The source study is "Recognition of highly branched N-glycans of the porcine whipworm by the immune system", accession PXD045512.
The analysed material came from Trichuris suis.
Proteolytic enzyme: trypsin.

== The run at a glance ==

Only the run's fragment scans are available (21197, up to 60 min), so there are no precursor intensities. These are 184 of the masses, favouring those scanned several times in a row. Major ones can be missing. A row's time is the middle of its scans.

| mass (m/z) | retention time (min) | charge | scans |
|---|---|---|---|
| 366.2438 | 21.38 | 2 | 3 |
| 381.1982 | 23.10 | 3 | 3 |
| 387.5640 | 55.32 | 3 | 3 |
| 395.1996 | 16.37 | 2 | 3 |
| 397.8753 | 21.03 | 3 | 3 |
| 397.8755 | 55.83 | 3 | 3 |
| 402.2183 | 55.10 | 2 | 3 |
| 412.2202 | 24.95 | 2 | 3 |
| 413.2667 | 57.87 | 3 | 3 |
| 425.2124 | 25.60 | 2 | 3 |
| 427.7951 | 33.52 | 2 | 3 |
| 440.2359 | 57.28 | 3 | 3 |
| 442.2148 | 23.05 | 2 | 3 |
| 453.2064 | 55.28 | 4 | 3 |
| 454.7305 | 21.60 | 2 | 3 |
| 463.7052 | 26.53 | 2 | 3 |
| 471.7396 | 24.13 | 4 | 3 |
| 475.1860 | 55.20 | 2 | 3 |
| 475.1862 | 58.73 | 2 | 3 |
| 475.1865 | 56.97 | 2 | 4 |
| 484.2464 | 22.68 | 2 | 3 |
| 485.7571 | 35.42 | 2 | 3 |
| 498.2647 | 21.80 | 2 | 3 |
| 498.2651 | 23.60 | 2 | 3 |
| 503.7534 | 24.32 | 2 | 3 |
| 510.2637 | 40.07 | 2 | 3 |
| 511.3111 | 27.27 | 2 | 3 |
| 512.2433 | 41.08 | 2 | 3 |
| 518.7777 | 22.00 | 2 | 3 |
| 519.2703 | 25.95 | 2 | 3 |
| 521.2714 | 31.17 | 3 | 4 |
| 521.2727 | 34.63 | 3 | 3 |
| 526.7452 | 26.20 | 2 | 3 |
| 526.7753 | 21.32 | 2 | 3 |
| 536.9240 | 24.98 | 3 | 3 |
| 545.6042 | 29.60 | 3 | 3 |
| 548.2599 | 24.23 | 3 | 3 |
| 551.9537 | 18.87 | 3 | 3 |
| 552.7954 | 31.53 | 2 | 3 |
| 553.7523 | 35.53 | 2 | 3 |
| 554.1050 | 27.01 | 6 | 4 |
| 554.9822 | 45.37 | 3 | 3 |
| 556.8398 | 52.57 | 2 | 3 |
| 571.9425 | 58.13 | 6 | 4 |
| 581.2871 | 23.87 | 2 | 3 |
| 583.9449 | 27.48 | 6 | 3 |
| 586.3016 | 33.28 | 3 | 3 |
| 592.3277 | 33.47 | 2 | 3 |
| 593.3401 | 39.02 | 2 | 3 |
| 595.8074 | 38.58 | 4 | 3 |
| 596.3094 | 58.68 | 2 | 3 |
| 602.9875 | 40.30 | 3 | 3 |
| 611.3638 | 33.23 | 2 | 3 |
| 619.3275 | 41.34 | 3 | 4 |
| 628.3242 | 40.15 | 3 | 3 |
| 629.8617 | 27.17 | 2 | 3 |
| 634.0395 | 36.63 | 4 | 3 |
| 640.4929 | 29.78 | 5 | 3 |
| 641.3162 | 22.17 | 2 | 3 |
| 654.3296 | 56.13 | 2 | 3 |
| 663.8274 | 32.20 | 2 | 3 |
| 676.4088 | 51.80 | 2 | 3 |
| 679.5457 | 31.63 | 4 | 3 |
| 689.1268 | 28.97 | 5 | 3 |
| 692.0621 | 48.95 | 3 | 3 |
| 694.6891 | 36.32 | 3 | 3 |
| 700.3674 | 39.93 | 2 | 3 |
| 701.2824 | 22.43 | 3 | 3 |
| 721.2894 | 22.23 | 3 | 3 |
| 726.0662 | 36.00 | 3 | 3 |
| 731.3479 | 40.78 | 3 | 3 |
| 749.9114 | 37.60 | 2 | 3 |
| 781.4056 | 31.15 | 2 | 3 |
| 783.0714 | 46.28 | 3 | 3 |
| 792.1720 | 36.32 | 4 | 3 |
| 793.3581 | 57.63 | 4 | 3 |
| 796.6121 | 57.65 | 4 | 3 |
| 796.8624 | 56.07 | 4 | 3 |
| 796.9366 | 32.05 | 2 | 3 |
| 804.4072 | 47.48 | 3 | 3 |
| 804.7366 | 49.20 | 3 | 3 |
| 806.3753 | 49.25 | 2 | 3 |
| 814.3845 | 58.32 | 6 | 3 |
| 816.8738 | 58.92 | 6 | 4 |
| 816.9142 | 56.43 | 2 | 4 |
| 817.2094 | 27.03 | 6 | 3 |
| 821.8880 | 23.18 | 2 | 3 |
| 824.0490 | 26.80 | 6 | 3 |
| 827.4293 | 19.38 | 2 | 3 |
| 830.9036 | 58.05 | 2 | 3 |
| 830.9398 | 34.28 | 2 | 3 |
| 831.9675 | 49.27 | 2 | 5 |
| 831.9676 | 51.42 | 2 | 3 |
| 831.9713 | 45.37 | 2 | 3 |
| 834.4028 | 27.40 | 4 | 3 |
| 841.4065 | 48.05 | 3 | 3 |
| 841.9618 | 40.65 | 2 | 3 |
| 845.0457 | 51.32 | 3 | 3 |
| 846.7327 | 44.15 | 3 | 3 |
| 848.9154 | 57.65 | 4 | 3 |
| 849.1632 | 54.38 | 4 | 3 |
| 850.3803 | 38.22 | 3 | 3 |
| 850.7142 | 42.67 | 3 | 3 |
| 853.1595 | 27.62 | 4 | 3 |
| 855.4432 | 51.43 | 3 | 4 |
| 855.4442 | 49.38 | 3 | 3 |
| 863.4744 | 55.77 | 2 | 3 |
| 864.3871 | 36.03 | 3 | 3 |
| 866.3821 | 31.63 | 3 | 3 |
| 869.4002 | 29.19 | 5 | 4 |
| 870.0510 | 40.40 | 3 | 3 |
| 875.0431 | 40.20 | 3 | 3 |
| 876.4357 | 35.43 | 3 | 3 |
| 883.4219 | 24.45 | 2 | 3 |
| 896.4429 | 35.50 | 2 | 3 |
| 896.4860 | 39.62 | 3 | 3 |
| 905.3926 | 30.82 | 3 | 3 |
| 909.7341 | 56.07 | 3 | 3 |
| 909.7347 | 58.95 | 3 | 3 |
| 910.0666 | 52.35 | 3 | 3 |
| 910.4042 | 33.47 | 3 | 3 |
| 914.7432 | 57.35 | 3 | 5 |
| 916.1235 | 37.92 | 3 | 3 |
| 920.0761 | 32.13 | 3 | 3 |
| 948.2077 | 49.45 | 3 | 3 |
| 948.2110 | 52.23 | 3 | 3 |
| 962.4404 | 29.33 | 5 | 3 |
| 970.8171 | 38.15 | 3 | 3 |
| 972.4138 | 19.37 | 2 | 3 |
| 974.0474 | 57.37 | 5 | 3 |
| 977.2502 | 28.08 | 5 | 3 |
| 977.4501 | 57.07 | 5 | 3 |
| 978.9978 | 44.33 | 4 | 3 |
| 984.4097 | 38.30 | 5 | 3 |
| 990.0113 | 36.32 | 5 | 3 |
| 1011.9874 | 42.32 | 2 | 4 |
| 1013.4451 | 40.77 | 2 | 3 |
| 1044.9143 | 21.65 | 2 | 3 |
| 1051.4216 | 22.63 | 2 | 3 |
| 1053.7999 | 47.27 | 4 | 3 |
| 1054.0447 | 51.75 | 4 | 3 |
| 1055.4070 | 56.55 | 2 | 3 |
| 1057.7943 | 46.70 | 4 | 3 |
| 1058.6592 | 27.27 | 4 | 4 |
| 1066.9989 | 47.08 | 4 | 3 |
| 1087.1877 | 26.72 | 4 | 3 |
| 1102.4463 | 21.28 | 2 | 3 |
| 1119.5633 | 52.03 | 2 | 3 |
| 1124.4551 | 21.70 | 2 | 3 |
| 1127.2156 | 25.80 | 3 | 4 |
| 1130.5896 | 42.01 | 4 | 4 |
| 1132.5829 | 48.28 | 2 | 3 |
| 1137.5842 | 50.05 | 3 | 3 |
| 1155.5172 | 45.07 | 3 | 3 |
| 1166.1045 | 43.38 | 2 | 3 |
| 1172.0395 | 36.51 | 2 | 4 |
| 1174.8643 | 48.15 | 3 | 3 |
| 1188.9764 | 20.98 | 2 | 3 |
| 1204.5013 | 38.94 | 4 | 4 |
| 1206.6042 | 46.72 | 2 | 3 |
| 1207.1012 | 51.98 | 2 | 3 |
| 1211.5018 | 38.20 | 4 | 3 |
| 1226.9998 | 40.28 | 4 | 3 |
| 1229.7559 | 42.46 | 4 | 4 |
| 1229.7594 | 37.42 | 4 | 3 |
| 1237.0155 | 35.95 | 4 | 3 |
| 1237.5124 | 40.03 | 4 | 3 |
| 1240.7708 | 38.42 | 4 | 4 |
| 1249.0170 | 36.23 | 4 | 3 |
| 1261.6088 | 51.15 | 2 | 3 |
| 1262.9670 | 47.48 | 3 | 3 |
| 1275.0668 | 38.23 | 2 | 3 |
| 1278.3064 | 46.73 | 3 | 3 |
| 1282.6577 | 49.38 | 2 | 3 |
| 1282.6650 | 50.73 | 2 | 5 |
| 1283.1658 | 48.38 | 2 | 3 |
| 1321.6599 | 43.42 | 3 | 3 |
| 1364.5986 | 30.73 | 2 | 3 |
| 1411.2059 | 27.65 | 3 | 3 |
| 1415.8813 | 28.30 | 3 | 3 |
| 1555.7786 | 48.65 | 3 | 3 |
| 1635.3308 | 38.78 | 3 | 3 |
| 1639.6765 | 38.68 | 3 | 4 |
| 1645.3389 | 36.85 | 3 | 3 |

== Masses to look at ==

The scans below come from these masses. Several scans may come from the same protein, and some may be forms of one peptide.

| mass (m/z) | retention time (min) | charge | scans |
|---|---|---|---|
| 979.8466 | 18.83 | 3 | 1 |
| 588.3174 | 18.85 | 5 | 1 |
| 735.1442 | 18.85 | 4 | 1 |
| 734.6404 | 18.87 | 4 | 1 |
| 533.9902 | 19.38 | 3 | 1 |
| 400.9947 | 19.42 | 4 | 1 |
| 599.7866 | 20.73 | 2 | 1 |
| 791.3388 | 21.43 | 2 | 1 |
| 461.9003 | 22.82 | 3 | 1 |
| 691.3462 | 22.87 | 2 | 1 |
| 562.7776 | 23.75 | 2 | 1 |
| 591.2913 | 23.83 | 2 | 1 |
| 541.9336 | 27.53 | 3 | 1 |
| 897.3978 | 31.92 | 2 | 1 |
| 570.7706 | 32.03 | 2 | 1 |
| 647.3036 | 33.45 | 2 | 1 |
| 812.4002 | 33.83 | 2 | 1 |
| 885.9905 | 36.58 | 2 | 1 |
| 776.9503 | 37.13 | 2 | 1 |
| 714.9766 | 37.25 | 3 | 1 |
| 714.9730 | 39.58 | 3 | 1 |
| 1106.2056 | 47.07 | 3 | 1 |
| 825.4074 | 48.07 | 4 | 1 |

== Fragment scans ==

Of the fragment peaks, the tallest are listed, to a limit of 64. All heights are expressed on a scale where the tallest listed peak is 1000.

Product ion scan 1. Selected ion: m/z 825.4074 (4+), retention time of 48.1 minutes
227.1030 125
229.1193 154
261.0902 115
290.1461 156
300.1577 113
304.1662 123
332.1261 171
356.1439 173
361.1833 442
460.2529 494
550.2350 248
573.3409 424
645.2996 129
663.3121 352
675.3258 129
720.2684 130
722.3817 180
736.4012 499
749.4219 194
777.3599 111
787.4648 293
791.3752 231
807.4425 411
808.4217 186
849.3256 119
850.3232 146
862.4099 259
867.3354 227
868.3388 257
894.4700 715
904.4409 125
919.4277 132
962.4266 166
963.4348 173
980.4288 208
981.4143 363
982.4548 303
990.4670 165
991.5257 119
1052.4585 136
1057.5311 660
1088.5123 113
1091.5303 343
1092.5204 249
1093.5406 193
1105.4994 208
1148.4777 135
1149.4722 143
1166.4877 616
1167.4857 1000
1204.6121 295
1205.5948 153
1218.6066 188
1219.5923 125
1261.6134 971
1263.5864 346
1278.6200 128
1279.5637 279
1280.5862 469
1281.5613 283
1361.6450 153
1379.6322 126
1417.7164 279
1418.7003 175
Top candidate: AFMEALQAGADISMIGQFGVGFYSAYLVADR
Conf.: confident
Protein: Heat shock protein 90 (M513_04276, A0A085NQG7)
Annotation:
mz,ion
229.1193,internal DI
261.0902,internal ME
290.1461,y2
300.1577,internal ADI
304.1662,internal FGV
332.1261,internal MEA
361.1833,y3
460.2529,y4
550.2350,b5
573.3409,y5
645.2996,b6-H2O
663.3121,b6
736.4012,y6
791.3752,b7
807.4425,y7
862.4099,b8
894.4700,y8
919.4277,b9
990.4670,b10
1057.5311,y9
1105.4994,b11
1204.6121,y10
1261.6134,y11
1417.7164,y13

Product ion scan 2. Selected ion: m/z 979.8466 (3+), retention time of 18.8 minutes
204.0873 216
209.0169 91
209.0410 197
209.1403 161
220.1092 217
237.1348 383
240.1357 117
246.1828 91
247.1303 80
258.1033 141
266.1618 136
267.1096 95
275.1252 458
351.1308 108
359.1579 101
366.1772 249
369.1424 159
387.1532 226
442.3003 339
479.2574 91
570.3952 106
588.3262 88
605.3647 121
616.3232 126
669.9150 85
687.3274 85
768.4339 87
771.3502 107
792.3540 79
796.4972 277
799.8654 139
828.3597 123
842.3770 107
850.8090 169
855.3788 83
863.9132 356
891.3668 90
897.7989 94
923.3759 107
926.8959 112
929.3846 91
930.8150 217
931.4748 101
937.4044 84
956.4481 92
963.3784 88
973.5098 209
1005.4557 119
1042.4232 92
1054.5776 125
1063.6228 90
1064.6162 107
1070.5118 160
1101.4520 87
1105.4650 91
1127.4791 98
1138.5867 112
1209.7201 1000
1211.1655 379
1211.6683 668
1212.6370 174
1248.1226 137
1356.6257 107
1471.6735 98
Top candidate: AEGEKPTDKEAEANQKPSTKPEKPVVK with an M+2 precursor
Conf.: probable
Protein: DnaK family protein (M513_01426, A0A085N7S7)
Annotation:
mz,ion
246.1828,y2
359.1579,a4
369.1424,b4-H2O
387.1532,b4
442.3003,y4
570.3952,y5
605.3647,y11++
796.4972,y7
799.8654,b15++
828.3597,b8
863.9132,b16++
973.5098,precursor-NH3+++
1054.5776,y19++
1070.5118,b20++
1209.7201,y11
1211.1655,y22++
1211.6683,y22++ 13C
1356.6257,b13

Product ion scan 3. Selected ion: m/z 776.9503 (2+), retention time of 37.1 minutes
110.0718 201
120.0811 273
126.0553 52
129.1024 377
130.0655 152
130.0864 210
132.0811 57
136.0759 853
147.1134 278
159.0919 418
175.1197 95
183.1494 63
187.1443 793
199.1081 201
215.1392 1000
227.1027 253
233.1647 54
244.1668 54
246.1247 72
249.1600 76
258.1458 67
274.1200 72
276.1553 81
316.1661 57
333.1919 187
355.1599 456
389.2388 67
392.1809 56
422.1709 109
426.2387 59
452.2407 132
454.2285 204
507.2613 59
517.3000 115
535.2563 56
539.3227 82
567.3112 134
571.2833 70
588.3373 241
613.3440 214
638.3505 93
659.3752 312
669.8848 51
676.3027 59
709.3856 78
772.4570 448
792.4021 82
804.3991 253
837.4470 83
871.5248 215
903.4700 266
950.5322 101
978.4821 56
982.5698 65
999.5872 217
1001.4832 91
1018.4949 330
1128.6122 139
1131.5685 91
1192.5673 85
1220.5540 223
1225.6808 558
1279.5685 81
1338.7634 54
Top candidate: TLLPEQVLAAQLEK
Conf.: confident
Protein: DnaK family protein (M513_01426, A0A085N7S7)
Annotation:
mz,ion
129.1024,y1-H2O
130.0864,y1-NH3
147.1134,y1
187.1443,a2
199.1081,internal PE-CO
215.1392,b2
227.1027,internal PE
258.1458,y2-H2O
276.1553,y2
355.1599,internal PEQ
389.2388,y3
454.2285,internal PEQV
517.3000,y4
567.3112,internal PEQVL
588.3373,y5
613.3440,y11++
638.3505,internal PEQVLA
659.3752,y6
669.8848,y12++
772.4570,y7
871.5248,y8
999.5872,y9
1225.6808,y11
1338.7634,y12

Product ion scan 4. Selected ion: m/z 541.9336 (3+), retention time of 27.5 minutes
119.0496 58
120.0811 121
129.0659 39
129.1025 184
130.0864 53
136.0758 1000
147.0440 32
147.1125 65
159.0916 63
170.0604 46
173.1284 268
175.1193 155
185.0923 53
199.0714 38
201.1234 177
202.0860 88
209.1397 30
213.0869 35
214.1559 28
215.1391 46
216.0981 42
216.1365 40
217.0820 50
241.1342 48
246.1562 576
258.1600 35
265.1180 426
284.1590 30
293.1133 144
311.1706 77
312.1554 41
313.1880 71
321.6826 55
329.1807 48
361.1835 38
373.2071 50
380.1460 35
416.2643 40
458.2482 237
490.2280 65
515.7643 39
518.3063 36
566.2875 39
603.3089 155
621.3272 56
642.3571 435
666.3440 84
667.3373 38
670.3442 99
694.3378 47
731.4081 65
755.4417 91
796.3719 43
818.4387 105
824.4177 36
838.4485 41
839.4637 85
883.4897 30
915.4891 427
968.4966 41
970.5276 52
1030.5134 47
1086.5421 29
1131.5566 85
Top candidate: YESLTDPSKLEDAR
Conf.: confident
Protein: Heat shock protein 90 (M513_04276, A0A085NQG7)
Annotation:
mz,ion
136.0758,imm. Y
173.1284,internal SL-CO
175.1193,y1
185.0923,internal PS
199.0714,internal ES-H2O
201.1234,internal SL
213.0869,internal DP
215.1391,internal LT
216.1365,internal SK
217.0820,internal ES
246.1562,y2
265.1180,a2
293.1133,b2
313.1880,internal PSK
361.1835,y3
380.1460,b3
458.2482,y8++
490.2280,y4
515.7643,y9++
566.2875,y10++
603.3089,y5
666.3440,y12++
670.3442,internal PSKLED
731.4081,y6
818.4387,y7
915.4891,y8
1030.5134,y9
1131.5566,y10

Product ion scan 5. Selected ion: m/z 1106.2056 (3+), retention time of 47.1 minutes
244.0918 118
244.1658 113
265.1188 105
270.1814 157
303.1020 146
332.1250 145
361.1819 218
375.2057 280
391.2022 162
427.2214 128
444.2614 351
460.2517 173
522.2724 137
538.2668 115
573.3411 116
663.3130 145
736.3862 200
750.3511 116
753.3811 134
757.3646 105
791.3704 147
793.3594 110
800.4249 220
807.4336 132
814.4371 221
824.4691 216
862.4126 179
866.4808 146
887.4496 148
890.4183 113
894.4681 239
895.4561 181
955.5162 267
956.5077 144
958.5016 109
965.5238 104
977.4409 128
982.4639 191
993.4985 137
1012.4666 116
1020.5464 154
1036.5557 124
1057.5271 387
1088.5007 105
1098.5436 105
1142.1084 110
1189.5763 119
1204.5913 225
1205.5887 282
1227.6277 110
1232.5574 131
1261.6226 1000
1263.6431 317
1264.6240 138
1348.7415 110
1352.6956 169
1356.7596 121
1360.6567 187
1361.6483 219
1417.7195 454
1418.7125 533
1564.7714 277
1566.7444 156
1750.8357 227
Top candidate: AFMEALQAGADISM[Oxidation]IGQFGVGFYSAYLVADR with an M+2 precursor
Conf.: probable
Close rivals: AFMEALQAGADISM[Oxidation]IGQ[Deamidated]FGVGFYSAYLVADR with an M+1 precursor (unlikely)
A deamidated peptide is hard to tell from a heavier isotope of the unmodified one.
Protein: Heat shock protein 90 (M513_04276, A0A085NQG7)
Annotation for the leading candidate:
mz,ion
244.0918,internal GAD
332.1250,internal MEA
361.1819,y3
460.2517,y4
573.3411,y5
663.3130,b6
736.3862,y6
791.3704,b7
807.4336,y7
862.4126,b8
894.4681,y8
1057.5271,y9
1189.5763,y22-H2O++
1204.5913,y10
1205.5887,y10 13C
1261.6226,y11
1417.7195,y13
1418.7125,y27++
1564.7714,y14
1750.8357,b17

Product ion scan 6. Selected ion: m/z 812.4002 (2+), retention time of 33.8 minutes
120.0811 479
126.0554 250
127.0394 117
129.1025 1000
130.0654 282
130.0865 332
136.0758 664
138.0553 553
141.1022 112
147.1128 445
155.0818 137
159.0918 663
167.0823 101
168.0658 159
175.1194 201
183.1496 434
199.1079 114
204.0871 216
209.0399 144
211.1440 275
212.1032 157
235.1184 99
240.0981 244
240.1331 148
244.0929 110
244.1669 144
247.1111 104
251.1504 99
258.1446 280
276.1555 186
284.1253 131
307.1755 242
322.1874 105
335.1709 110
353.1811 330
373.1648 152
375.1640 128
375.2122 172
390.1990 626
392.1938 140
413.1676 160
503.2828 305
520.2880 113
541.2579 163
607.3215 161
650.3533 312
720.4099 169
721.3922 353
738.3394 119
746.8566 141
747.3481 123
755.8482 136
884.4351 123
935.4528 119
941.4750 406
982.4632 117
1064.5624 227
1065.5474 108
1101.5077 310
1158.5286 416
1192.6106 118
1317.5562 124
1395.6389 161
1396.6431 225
Top candidate: GC[Carbamidomethyl]TLQC[Carbamidomethyl]AILSPTFR
Conf.: probable
Protein: DnaK family protein (M513_01426, A0A085N7S7)
Annotation:
mz,ion
120.0811,imm. F
175.1194,y1
322.1874,y2
520.2880,y4
607.3215,y5
720.4099,y6
1064.5624,y9
1192.6106,y10

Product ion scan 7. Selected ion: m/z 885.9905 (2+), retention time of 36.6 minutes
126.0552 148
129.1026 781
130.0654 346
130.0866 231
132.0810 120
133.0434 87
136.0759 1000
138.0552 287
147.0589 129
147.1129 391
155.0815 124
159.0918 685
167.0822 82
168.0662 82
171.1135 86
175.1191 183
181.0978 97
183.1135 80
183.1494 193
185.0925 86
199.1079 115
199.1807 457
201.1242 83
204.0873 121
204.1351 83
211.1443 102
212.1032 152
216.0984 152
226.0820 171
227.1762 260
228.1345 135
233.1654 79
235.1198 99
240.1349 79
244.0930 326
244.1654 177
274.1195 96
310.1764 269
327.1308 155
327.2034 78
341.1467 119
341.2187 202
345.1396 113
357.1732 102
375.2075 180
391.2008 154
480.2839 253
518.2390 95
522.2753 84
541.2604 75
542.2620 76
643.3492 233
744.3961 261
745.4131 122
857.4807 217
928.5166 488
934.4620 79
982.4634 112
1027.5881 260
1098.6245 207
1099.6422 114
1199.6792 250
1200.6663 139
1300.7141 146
Top candidate: LLNETTAVALTYGIYK with an M+1 precursor
Conf.: confident
Protein: DnaK family protein (M513_01426, A0A085N7S7)
Annotation:
mz,ion
129.1026,y1-H2O
130.0866,y1-NH3
136.0759,imm. Y
147.1129,y1
171.1135,internal AV
199.1807,a2
216.0984,internal NE-CO
226.0820,internal NE-H2O
227.1762,b2
228.1345,internal LN
244.0930,internal NE
310.1764,y2
327.1308,internal NET-H2O
341.2187,b3
345.1396,internal NET
480.2839,y4
643.3492,y5
744.3961,y6
857.4807,y7
928.5166,y8
1027.5881,y9
1098.6245,y10
1199.6792,y11
1300.7141,y12

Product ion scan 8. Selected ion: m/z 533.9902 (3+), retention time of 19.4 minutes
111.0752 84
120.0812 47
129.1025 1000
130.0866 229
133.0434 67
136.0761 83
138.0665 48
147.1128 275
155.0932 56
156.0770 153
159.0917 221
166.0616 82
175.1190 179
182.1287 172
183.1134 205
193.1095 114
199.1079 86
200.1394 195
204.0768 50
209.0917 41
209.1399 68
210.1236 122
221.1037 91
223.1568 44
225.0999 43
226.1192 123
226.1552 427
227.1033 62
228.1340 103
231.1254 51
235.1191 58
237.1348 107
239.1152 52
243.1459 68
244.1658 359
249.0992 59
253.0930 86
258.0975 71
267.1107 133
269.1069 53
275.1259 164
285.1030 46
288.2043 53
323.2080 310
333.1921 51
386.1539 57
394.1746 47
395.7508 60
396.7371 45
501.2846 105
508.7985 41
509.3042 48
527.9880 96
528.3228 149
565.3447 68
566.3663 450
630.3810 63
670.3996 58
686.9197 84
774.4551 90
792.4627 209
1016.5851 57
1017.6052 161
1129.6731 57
Top candidate: QVINKPKPEPPKPK
Conf.: confident
Protein: DnaK family protein (M513_01426, A0A085N7S7)
Annotation:
mz,ion
129.1025,y1-H2O
130.0866,y1-NH3
147.1128,y1
199.1079,internal PE-CO
200.1394,a2
209.0917,internal PE-H2O
210.1236,b2-H2O
226.1552,y2-H2O
227.1033,internal PE
228.1340,b2
243.1459,internal NK
244.1658,y2
323.2080,b3-H2O
395.7508,b7-H2O++
396.7371,y7++
508.7985,b9-H2O++
509.3042,y9++
527.9880,precursor-H2O+++
528.3228,precursor-H2O+++ 13C
565.3447,b5-H2O
566.3663,y5
630.3810,y11++
686.9197,y12++
774.4551,y7-H2O
792.4627,y7
1016.5851,b9-H2O
1017.6052,y9

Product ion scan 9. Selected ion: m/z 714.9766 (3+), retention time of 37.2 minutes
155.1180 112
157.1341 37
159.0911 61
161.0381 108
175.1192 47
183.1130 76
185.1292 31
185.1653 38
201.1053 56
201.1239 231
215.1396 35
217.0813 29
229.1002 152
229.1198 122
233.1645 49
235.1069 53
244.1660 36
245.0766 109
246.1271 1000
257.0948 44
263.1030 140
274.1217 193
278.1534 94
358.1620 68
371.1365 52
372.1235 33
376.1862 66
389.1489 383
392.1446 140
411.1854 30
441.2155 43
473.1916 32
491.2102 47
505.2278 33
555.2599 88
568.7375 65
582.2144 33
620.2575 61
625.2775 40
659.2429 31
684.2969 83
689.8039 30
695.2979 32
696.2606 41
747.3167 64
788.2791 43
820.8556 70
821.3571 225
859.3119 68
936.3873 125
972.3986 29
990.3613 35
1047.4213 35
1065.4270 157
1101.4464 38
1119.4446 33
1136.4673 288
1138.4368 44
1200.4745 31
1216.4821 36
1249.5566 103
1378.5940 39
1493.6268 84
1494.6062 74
Top candidate: C[Carbamidomethyl]LDLFDELAEDHENYMK with an M+1 precursor
Conf.: confident
Protein: Heat shock protein 90 (M513_04276, A0A085NQG7)
Annotation:
mz,ion
157.1341,internal LA-CO
185.1292,internal LA
201.1239,internal LD-CO
217.0813,internal DE-CO
229.1198,internal LD
235.1069,internal FD-CO
245.0766,internal DE
246.1271,a2
263.1030,internal FD
274.1217,b2
278.1534,y2
358.1620,internal DEL
371.1365,b3-H2O
376.1862,internal DLF
389.1489,b3
392.1446,internal FDE
411.1854,y6++
441.2155,y3
491.2102,internal DLFD
505.2278,internal LFDE
555.2599,y4
568.7375,y9++
625.2775,y10++
684.2969,y5
689.8039,y11++
747.3167,y12++
820.8556,y13++
821.3571,y6
936.3873,y7
1047.4213,y8-H2O
1065.4270,y8
1119.4446,y9-NH3
1136.4673,y9
1249.5566,y10
1378.5940,y11
1493.6268,y12

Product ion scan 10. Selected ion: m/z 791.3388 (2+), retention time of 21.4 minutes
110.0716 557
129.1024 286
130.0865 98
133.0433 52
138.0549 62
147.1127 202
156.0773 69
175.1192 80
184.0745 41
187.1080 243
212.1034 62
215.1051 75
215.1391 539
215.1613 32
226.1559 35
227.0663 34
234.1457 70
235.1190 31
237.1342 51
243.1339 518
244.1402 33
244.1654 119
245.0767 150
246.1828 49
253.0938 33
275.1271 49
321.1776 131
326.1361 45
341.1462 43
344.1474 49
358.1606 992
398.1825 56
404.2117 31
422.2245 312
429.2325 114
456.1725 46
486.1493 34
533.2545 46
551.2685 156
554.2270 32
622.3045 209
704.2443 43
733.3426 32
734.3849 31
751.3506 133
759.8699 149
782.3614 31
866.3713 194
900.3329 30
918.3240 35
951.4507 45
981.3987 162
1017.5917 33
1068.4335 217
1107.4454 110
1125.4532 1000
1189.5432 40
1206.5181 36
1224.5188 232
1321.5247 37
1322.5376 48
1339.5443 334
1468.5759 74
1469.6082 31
Top candidate: IEDVGSDDEAETSSK
Conf.: confident
Protein: Heat shock protein 90 (M513_04276, A0A085NQG7)
Annotation:
mz,ion
129.1024,y1-H2O
130.0865,y1-NH3
147.1127,y1
215.1391,a2
227.0663,internal ED-H2O
234.1457,y2
243.1339,b2
245.0767,internal ED
321.1776,y3
326.1361,internal EDV-H2O
344.1474,internal EDV
358.1606,b3
404.2117,y4-H2O
422.2245,y4
533.2545,y5-H2O
551.2685,y5
554.2270,y11-H2O++
622.3045,y6
733.3426,y7-H2O
751.3506,y7
866.3713,y8
981.3987,y9
1068.4335,y10
1107.4454,y11-H2O
1125.4532,y11
1206.5181,y12-H2O
1224.5188,y12
1321.5247,y13-H2O
1322.5376,y13-NH3
1339.5443,y13
1468.5759,y14

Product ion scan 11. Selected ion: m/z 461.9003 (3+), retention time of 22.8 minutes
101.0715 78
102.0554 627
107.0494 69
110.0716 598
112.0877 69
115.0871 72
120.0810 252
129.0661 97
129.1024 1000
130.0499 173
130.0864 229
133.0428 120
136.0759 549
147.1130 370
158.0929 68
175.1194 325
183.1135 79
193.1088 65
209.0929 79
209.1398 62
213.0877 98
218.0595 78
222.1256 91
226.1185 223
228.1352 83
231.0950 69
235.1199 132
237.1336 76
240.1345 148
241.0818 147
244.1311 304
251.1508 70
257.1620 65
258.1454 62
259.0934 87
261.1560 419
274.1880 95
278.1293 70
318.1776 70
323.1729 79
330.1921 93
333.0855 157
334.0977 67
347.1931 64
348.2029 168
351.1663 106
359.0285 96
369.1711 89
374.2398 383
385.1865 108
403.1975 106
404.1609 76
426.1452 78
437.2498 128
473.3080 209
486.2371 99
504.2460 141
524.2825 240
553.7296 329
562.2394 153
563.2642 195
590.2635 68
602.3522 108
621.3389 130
Top candidate: EKYTEEEVLNK with an M+2 precursor
Conf.: confident
Protein: Heat shock protein 90 (M513_04276, A0A085NQG7)
Annotation:
mz,ion
102.0554,a1
129.1024,y1-H2O
130.0864,y1-NH3
136.0759,imm. Y
147.1130,y1
240.1345,b2-H2O
244.1311,y2-NH3
258.1454,b2
261.1560,y2
374.2398,y3
403.1975,b3-H2O
473.3080,y4
504.2460,b4-H2O
602.3522,y5

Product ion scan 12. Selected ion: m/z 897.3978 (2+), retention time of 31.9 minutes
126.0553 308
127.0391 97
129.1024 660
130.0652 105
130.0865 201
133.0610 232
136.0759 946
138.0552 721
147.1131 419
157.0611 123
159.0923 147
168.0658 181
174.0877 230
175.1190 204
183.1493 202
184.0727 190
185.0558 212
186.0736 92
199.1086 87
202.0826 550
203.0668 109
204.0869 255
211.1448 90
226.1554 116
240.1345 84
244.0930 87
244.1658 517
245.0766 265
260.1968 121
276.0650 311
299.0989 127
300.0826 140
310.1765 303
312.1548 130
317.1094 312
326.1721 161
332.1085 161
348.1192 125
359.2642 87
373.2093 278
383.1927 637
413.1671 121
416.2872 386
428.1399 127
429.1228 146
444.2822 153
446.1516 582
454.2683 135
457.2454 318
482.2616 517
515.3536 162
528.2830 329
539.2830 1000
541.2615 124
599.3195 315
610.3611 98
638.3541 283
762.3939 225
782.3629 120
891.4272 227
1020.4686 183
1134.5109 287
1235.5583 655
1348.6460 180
Top candidate: NSDEITNEEYAAFYK
Conf.: confident
Protein: Heat shock protein 90 (M513_04276, A0A085NQG7)
Annotation:
mz,ion
129.1024,y1-H2O
130.0865,y1-NH3
136.0759,imm. Y
147.1131,y1
174.0877,a2
184.0727,b2-H2O
185.0558,b2-NH3
202.0826,b2
203.0668,internal SD
244.0930,internal NE
245.0766,internal DE
299.0989,b3-H2O
300.0826,b3-NH3
310.1765,y2
317.1094,b3
332.1085,internal SDE
428.1399,b4-H2O
429.1228,b4-NH3
446.1516,b4
457.2454,y3
528.2830,y4
599.3195,y5
891.4272,y7
1020.4686,y8
1134.5109,y9
1235.5583,y10
1348.6460,y11

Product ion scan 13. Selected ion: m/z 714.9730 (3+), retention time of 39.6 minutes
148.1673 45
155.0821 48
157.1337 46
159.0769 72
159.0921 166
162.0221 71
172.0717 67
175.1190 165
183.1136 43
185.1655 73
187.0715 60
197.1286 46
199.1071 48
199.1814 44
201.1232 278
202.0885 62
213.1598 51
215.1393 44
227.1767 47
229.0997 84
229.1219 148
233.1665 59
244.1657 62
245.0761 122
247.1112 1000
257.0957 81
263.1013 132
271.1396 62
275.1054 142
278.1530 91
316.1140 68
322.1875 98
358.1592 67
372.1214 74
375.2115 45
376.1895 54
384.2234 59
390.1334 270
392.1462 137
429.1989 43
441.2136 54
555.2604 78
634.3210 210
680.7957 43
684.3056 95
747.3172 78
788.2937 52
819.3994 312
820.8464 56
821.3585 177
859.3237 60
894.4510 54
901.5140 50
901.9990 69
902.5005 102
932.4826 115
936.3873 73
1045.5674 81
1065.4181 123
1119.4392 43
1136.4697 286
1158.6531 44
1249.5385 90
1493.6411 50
Top candidate: C[Carbamidomethyl]LDLFDELAEDHENYMK with an M+1 precursor
Conf.: confident
Protein: Heat shock protein 90 (M513_04276, A0A085NQG7)
Annotation:
mz,ion
278.1530,y2
441.2136,y3
555.2604,y4
680.7957,y11-H2O++
684.3056,y5
747.3172,y12++
820.8464,y13++
821.3585,y6
936.3873,y7
1065.4181,y8
1119.4392,y9-NH3
1136.4697,y9
1249.5385,y10
1493.6411,y12

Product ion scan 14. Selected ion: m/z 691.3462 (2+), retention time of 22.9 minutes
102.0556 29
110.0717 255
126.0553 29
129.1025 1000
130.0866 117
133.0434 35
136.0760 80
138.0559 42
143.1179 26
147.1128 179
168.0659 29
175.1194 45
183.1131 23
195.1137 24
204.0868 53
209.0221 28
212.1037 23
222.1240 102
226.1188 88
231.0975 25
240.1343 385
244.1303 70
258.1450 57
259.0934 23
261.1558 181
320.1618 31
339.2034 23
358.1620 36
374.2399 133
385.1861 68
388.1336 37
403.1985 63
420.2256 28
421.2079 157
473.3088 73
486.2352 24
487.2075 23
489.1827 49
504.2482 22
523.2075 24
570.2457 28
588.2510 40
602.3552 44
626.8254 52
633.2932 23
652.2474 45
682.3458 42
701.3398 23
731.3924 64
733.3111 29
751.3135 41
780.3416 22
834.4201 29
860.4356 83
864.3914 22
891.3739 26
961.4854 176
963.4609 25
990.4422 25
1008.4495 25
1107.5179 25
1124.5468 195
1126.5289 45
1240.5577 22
Top candidate: EKYTEEEVLNK
Conf.: confident
Protein: Heat shock protein 90 (M513_04276, A0A085NQG7)
Annotation:
mz,ion
102.0556,a1
129.1025,y1-H2O
130.0866,y1-NH3
136.0760,imm. Y
147.1128,y1
231.0975,internal TE
240.1343,b2-H2O
244.1303,y2-NH3
258.1450,b2
259.0934,internal EE
261.1558,y2
358.1620,internal EEV
374.2399,y3
388.1336,internal EEE
403.1985,b3-H2O
421.2079,b3
473.3088,y4
489.1827,internal TEEE
504.2482,b4-H2O
523.2075,internal YTEE
602.3552,y5
626.8254,y10++
633.2932,b5-H2O
682.3458,precursor-H2O++
731.3924,y6
780.3416,b6
860.4356,y7
891.3739,b7-H2O
961.4854,y8
990.4422,b8-H2O
1008.4495,b8
1107.5179,y9-NH3
1124.5468,y9

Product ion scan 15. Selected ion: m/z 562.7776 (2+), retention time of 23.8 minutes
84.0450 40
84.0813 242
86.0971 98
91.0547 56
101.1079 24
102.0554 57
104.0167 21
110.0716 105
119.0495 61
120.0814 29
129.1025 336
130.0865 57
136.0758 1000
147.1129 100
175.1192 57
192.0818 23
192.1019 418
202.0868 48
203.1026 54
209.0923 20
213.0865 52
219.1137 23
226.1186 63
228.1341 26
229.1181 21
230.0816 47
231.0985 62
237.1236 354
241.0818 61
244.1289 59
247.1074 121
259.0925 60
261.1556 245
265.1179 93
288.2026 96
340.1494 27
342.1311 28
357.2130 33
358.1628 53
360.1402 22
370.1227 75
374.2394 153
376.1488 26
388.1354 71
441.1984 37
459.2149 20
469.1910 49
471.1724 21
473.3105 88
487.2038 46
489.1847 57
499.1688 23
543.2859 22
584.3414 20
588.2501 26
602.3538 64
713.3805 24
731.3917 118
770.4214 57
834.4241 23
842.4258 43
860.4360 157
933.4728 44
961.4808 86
Relative to scan 14, the neutral mass is about 257.14 Da lighter. The peaks in common include scan 14's y1, y2, y3, y4, y5, y6, y7 and y8.
Top candidate: YTEEEVLNK
Conf.: confident
Protein: Heat shock protein 90 (M513_04276, A0A085NQG7)
Annotation:
mz,ion
84.0450,imm. E-H2O
84.0813,imm. K-NH3
86.0971,imm. L/I
101.1079,imm. K
102.0554,imm. E
129.1025,y1-H2O
130.0865,y1-NH3
136.0758,imm. Y
147.1129,y1
203.1026,internal TE-CO
213.0865,internal TE-H2O
228.1341,internal LN
229.1181,internal EV
231.0985,internal TE
237.1236,a2
241.0818,internal EE-H2O
244.1289,y2-NH3
247.1074,b2-H2O
259.0925,internal EE
261.1556,y2
265.1179,b2
340.1494,internal EEV-H2O
342.1311,internal TEE-H2O
357.2130,y3-NH3
358.1628,internal EEV
360.1402,internal TEE
370.1227,internal EEE-H2O
374.2394,y3
376.1488,b3-H2O
388.1354,internal EEE
473.3105,y4
487.2038,internal EEEV
489.1847,internal TEEE
584.3414,y5-H2O
602.3538,y5
713.3805,y6-H2O
731.3917,y6
842.4258,y7-H2O
860.4360,y7
961.4808,y8

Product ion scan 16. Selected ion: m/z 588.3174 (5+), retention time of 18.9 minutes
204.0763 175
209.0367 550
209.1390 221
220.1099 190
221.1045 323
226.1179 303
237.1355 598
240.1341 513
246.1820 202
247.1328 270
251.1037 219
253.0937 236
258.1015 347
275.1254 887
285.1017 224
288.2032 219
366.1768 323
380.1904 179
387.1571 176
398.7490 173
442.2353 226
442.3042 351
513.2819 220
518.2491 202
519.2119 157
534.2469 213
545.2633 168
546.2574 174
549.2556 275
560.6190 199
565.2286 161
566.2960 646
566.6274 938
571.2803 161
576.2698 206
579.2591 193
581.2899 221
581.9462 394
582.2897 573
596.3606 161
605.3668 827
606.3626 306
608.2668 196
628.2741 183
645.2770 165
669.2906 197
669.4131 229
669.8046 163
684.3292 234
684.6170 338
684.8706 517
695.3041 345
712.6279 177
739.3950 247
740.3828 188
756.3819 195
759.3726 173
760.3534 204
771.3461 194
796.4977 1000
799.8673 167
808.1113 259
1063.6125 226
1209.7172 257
Top candidate: AEGEKPTDKEAEANQKPSTKPEKPVVK with an M+2 precursor
Conf.: possible
Protein: DnaK family protein (M513_01426, A0A085N7S7), if the peptide is right
Annotation:
mz,ion
246.1820,y2
387.1571,b4
398.7490,y7++
442.3042,y4
534.2469,b10-H2O++
576.2698,b16+++
596.3606,y11-H2O++
605.3668,y11++
669.4131,y12++
669.8046,b13-H2O++
796.4977,y7
799.8673,b15++
1209.7172,y11

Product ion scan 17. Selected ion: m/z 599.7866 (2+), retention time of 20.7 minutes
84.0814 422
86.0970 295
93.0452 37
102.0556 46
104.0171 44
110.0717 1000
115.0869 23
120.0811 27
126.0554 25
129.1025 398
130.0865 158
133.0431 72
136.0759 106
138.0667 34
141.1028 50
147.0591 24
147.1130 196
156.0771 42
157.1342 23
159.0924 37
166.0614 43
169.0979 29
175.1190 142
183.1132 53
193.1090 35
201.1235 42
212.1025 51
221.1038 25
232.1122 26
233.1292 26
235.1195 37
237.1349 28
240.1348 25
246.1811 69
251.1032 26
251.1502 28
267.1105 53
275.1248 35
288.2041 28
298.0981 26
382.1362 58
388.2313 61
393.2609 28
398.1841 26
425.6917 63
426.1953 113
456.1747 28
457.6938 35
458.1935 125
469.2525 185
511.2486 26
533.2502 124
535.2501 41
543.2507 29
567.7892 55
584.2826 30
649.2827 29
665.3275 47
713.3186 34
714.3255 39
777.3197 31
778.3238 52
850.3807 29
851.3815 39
Top candidate: no peptide assigned

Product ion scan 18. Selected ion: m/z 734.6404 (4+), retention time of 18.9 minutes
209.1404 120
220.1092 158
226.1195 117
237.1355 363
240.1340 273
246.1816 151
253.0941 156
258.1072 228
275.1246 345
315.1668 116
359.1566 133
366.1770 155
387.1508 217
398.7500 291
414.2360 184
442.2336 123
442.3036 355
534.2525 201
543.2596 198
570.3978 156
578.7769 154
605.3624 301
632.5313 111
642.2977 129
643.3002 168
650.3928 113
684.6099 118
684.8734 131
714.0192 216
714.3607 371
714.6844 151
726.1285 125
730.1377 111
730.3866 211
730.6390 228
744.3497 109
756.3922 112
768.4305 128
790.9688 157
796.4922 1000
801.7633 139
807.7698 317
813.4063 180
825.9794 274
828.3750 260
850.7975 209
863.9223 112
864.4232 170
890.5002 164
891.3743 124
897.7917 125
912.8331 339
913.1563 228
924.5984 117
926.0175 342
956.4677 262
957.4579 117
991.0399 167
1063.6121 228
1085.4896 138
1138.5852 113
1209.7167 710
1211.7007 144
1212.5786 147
Top candidate: AEGEKPTDKEAEANQKPSTKPEKPVVK
Conf.: confident
Protein: DnaK family protein (M513_01426, A0A085N7S7)
Annotation:
mz,ion
246.1816,y2
258.1072,b3
315.1668,internal GEK
359.1566,a4
387.1508,b4
398.7500,y7++
414.2360,internal KPST
442.3036,y4
534.2525,b10-H2O++
543.2596,b10++
570.3978,y5
578.7769,b11++
605.3624,y11++
643.3002,b12++
714.0192,b20+++
730.1377,precursor-H2O++++
730.3866,precursor-NH3++++
730.6390,precursor-NH3++++ 13C
796.4922,y7
807.7698,y22+++
825.9794,y15++
828.3750,b8
863.9223,b16++
864.4232,b24+++
890.5002,y16++
924.5984,y8
926.0175,y17++
956.4677,b9
1209.7167,y11

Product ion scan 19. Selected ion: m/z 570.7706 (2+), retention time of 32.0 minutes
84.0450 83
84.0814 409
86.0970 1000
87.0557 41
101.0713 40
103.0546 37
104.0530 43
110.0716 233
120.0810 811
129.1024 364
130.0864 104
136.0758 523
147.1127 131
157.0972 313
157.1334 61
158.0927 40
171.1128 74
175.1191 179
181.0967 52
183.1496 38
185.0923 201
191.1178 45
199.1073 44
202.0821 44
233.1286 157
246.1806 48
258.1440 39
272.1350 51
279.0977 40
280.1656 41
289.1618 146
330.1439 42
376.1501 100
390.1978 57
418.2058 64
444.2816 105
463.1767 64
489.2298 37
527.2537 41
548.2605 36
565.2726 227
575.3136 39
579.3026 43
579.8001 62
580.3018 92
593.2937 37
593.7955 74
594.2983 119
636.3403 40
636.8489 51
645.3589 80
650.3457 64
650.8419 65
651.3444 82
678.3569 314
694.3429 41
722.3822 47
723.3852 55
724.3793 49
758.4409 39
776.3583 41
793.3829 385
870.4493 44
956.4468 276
Top candidate: SPYDLFENR
Conf.: confident
Protein: Heat shock protein 90 (M513_04276, A0A085NQG7)
Annotation:
mz,ion
84.0450,imm. E-H2O
86.0970,imm. L/I
87.0557,imm. N
120.0810,imm. F
136.0758,imm. Y
157.0972,a2
158.0927,y1-NH3
175.1191,y1
185.0923,b2
272.1350,y2-NH3
279.0977,internal YD
289.1618,y2
330.1439,b3-H2O
376.1501,internal PYD
418.2058,y3
527.2537,y8++
565.2726,y4
678.3569,y5
776.3583,y6-NH3
793.3829,y6
956.4468,y7

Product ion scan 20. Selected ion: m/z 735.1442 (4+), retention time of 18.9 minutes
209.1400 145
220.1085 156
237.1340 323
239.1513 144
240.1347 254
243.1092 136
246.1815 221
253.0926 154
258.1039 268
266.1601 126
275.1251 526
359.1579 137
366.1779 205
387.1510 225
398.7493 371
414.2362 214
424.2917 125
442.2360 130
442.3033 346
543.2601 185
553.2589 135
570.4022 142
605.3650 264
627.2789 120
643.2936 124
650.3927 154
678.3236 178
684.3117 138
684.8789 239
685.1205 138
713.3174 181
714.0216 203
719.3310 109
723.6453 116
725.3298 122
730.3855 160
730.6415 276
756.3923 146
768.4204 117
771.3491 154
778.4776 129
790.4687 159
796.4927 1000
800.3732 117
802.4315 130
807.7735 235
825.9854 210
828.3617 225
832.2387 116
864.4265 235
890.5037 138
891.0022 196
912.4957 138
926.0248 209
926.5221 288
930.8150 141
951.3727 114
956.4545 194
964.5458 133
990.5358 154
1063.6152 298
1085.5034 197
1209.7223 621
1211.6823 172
Top candidate: AEGEKPTDKEAEANQKPSTKPEKPVVK with an M+2 precursor
Conf.: confident
Protein: DnaK family protein (M513_01426, A0A085N7S7)
Annotation:
mz,ion
243.1092,internal NQ
246.1815,y2
258.1039,b3
359.1579,a4
387.1510,b4
398.7493,y7++
414.2362,internal KPST
424.2917,y4-H2O
442.3033,y4
543.2601,b10++
570.4022,y5
605.3650,y11++
643.2936,b12++
650.3927,internal PEKPVV
714.0216,b20+++
730.3855,precursor-NH3++++
730.6415,precursor-NH3++++ 13C
778.4776,y7-H2O
790.4687,y14++
796.4927,y7
807.7735,y22+++
825.9854,y15++
828.3617,b8
864.4265,b24+++
890.5037,y16++
891.0022,y16++ 13C
912.4957,y25+++
926.0248,y17++
926.5221,y17++ 13C
956.4545,b9
990.5358,y18++
1085.5034,b10
1209.7223,y11

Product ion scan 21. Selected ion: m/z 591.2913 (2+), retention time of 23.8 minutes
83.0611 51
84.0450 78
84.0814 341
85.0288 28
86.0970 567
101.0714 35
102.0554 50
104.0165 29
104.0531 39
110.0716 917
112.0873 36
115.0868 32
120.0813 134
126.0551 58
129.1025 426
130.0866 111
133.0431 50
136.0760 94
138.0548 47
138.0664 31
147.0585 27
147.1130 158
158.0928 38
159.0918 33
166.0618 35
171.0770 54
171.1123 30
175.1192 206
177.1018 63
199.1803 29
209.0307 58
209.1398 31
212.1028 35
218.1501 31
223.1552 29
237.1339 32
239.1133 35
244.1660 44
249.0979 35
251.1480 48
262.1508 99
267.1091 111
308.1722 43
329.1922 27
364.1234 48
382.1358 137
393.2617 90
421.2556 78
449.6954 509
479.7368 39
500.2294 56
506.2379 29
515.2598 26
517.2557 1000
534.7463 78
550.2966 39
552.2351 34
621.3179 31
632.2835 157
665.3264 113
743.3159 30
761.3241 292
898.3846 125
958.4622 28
Top candidate: LGIHEDPMNR
Conf.: confident
Protein: Heat shock protein 90 (M513_04276, A0A085NQG7)
Annotation:
mz,ion
84.0450,imm. E-H2O
86.0970,imm. L/I
102.0554,imm. E
104.0531,imm. M
110.0716,imm. H
112.0873,imm. R-NH3
158.0928,y1-NH3
171.1123,b2
175.1192,y1
223.1552,internal IH-CO
239.1133,internal HE-CO
249.0979,internal HE-H2O
251.1480,internal IH
267.1091,internal HE
308.1722,internal GIH
364.1234,internal HED-H2O
382.1358,internal HED
393.2617,a4
421.2556,b4
449.6954,y7++
500.2294,y4-NH3
506.2379,y8++
517.2557,y4
534.7463,y9++
550.2966,b5
632.2835,y5
665.3264,b6
743.3159,y6-H2O
761.3241,y6
898.3846,y7

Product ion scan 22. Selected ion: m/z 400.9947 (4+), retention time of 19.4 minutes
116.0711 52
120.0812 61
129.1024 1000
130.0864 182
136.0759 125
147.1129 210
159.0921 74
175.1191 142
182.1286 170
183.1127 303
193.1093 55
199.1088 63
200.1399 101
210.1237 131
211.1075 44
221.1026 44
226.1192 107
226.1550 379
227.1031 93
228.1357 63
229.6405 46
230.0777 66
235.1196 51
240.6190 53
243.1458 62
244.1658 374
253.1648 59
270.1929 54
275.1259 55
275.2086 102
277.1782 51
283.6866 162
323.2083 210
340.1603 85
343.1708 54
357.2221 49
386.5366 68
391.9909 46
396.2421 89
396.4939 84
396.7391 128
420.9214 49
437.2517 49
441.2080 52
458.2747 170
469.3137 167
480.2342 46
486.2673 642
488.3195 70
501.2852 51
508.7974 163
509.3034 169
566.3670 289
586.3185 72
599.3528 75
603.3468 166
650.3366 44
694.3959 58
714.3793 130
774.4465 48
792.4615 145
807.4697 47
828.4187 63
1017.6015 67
Top candidate: QVINKPKPEPPKPK with an M+1 precursor
Conf.: confident
Protein: DnaK family protein (M513_01426, A0A085N7S7)
Annotation:
mz,ion
129.1024,y1-H2O
130.0864,y1-NH3
147.1129,y1
200.1399,a2
210.1237,b2-H2O
211.1075,b2-NH3
226.1550,y2-H2O
228.1357,b2
244.1658,y2
283.6866,y5++
323.2083,b3-H2O
396.2421,precursor-H2O++++
396.4939,precursor-H2O++++ 13C
396.7391,y7++
437.2517,b4-H2O
469.3137,y4
508.7974,b9-H2O++
509.3034,y9++
566.3670,y5
774.4465,y7-H2O
792.4615,y7
1017.6015,y9

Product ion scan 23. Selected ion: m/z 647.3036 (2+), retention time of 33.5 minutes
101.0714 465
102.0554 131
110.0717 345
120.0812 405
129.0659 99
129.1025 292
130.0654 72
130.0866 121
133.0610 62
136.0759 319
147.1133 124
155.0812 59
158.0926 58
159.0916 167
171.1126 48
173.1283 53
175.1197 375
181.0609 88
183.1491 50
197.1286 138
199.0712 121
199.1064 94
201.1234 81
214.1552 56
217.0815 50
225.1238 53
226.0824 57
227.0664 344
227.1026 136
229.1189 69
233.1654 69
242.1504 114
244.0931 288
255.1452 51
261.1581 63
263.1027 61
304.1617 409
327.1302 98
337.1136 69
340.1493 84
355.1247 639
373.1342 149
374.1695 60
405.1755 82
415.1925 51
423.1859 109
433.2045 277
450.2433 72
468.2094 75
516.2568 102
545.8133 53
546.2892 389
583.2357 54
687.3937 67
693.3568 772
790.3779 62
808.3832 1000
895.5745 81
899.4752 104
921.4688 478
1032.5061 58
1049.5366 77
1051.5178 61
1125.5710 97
Top candidate: EDQLDFLEER
Conf.: confident
Protein: Heat shock protein 90 (M513_04276, A0A085NQG7)
Annotation:
mz,ion
101.0714,imm. Q
102.0554,a1
120.0812,imm. F
158.0926,y1-NH3
175.1197,y1
201.1234,internal LD-CO
214.1552,internal QL-CO
217.0815,a2
227.0664,b2-H2O
229.1189,internal LD
233.1654,internal FL-CO
242.1504,internal QL
244.0931,internal DQ
261.1581,internal FL
263.1027,internal DF
304.1617,y2
355.1247,b3-H2O
373.1342,b3
415.1925,y3-H2O
433.2045,y3
468.2094,b4-H2O
516.2568,y8-H2O++
546.2892,y4
583.2357,b5-H2O
693.3568,y5
790.3779,y6-H2O
808.3832,y6
921.4688,y7
1032.5061,y8-NH3
1049.5366,y8

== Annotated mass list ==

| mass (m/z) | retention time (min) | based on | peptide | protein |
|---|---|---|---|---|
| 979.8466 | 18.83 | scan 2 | AEGEKPTDKEAEANQKPSTKPEKPVVK with an M+2 precursor | DnaK family protein (A0A085N7S7) |
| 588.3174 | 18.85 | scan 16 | AEGEKPTDKEAEANQKPSTKPEKPVVK with an M+2 precursor (uncertain) | DnaK family protein (A0A085N7S7), if the peptide is right |
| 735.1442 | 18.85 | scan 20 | AEGEKPTDKEAEANQKPSTKPEKPVVK with an M+2 precursor | DnaK family protein (A0A085N7S7) |
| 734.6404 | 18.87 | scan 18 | AEGEKPTDKEAEANQKPSTKPEKPVVK | DnaK family protein (A0A085N7S7) |
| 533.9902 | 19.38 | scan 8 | QVINKPKPEPPKPK | DnaK family protein (A0A085N7S7) |
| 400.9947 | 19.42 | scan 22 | QVINKPKPEPPKPK with an M+1 precursor | DnaK family protein (A0A085N7S7) |
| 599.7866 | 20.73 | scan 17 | unassigned | - |
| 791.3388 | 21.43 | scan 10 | IEDVGSDDEAETSSK | Heat shock protein 90 (A0A085NQG7) |
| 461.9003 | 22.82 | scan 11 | EKYTEEEVLNK with an M+2 precursor | Heat shock protein 90 (A0A085NQG7) |
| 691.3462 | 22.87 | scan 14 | EKYTEEEVLNK | Heat shock protein 90 (A0A085NQG7) |
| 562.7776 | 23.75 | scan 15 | YTEEEVLNK | Heat shock protein 90 (A0A085NQG7) |
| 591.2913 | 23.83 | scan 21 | LGIHEDPMNR | Heat shock protein 90 (A0A085NQG7) |
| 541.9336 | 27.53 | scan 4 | YESLTDPSKLEDAR | Heat shock protein 90 (A0A085NQG7) |
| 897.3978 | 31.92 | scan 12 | NSDEITNEEYAAFYK | Heat shock protein 90 (A0A085NQG7) |
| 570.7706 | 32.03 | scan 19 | SPYDLFENR | Heat shock protein 90 (A0A085NQG7) |
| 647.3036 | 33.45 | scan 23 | EDQLDFLEER | Heat shock protein 90 (A0A085NQG7) |
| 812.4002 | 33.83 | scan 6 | GC[Carbamidomethyl]TLQC[Carbamidomethyl]AILSPTFR | DnaK family protein (A0A085N7S7) |
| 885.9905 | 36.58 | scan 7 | LLNETTAVALTYGIYK with an M+1 precursor | DnaK family protein (A0A085N7S7) |
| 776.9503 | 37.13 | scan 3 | TLLPEQVLAAQLEK | DnaK family protein (A0A085N7S7) |
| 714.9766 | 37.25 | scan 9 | C[Carbamidomethyl]LDLFDELAEDHENYMK with an M+1 precursor | Heat shock protein 90 (A0A085NQG7) |
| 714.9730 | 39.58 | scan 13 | C[Carbamidomethyl]LDLFDELAEDHENYMK with an M+1 precursor | Heat shock protein 90 (A0A085NQG7) |
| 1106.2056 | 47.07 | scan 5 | AFMEALQAGADISM[Oxidation]IGQFGVGFYSAYLVADR with an M+2 precursor | Heat shock protein 90 (A0A085NQG7) |
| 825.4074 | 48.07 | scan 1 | AFMEALQAGADISMIGQFGVGFYSAYLVADR | Heat shock protein 90 (A0A085NQG7) |

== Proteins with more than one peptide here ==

- Scans 1, 4, 5, 9, 10, 11, 12, 13, 14, 15, 19, 21 and 23: 10 peptides of Heat shock protein 90 (M513_04276, A0A085NQG7). These scans cover residues 59-72, 115-145, 190-199, 251-265, 275-285, 293-307, 340-348, 413-429 and 440-449 of its 726 residues.
- Scans 2, 3, 6, 7, 8, 18, 20 and 22: 5 peptides of DnaK family protein (M513_01426, A0A085N7S7). These scans cover residues 111-124, 170-185, 395-408, 554-580 and 788-801 of its 851 residues. Scan 16 may belong here too.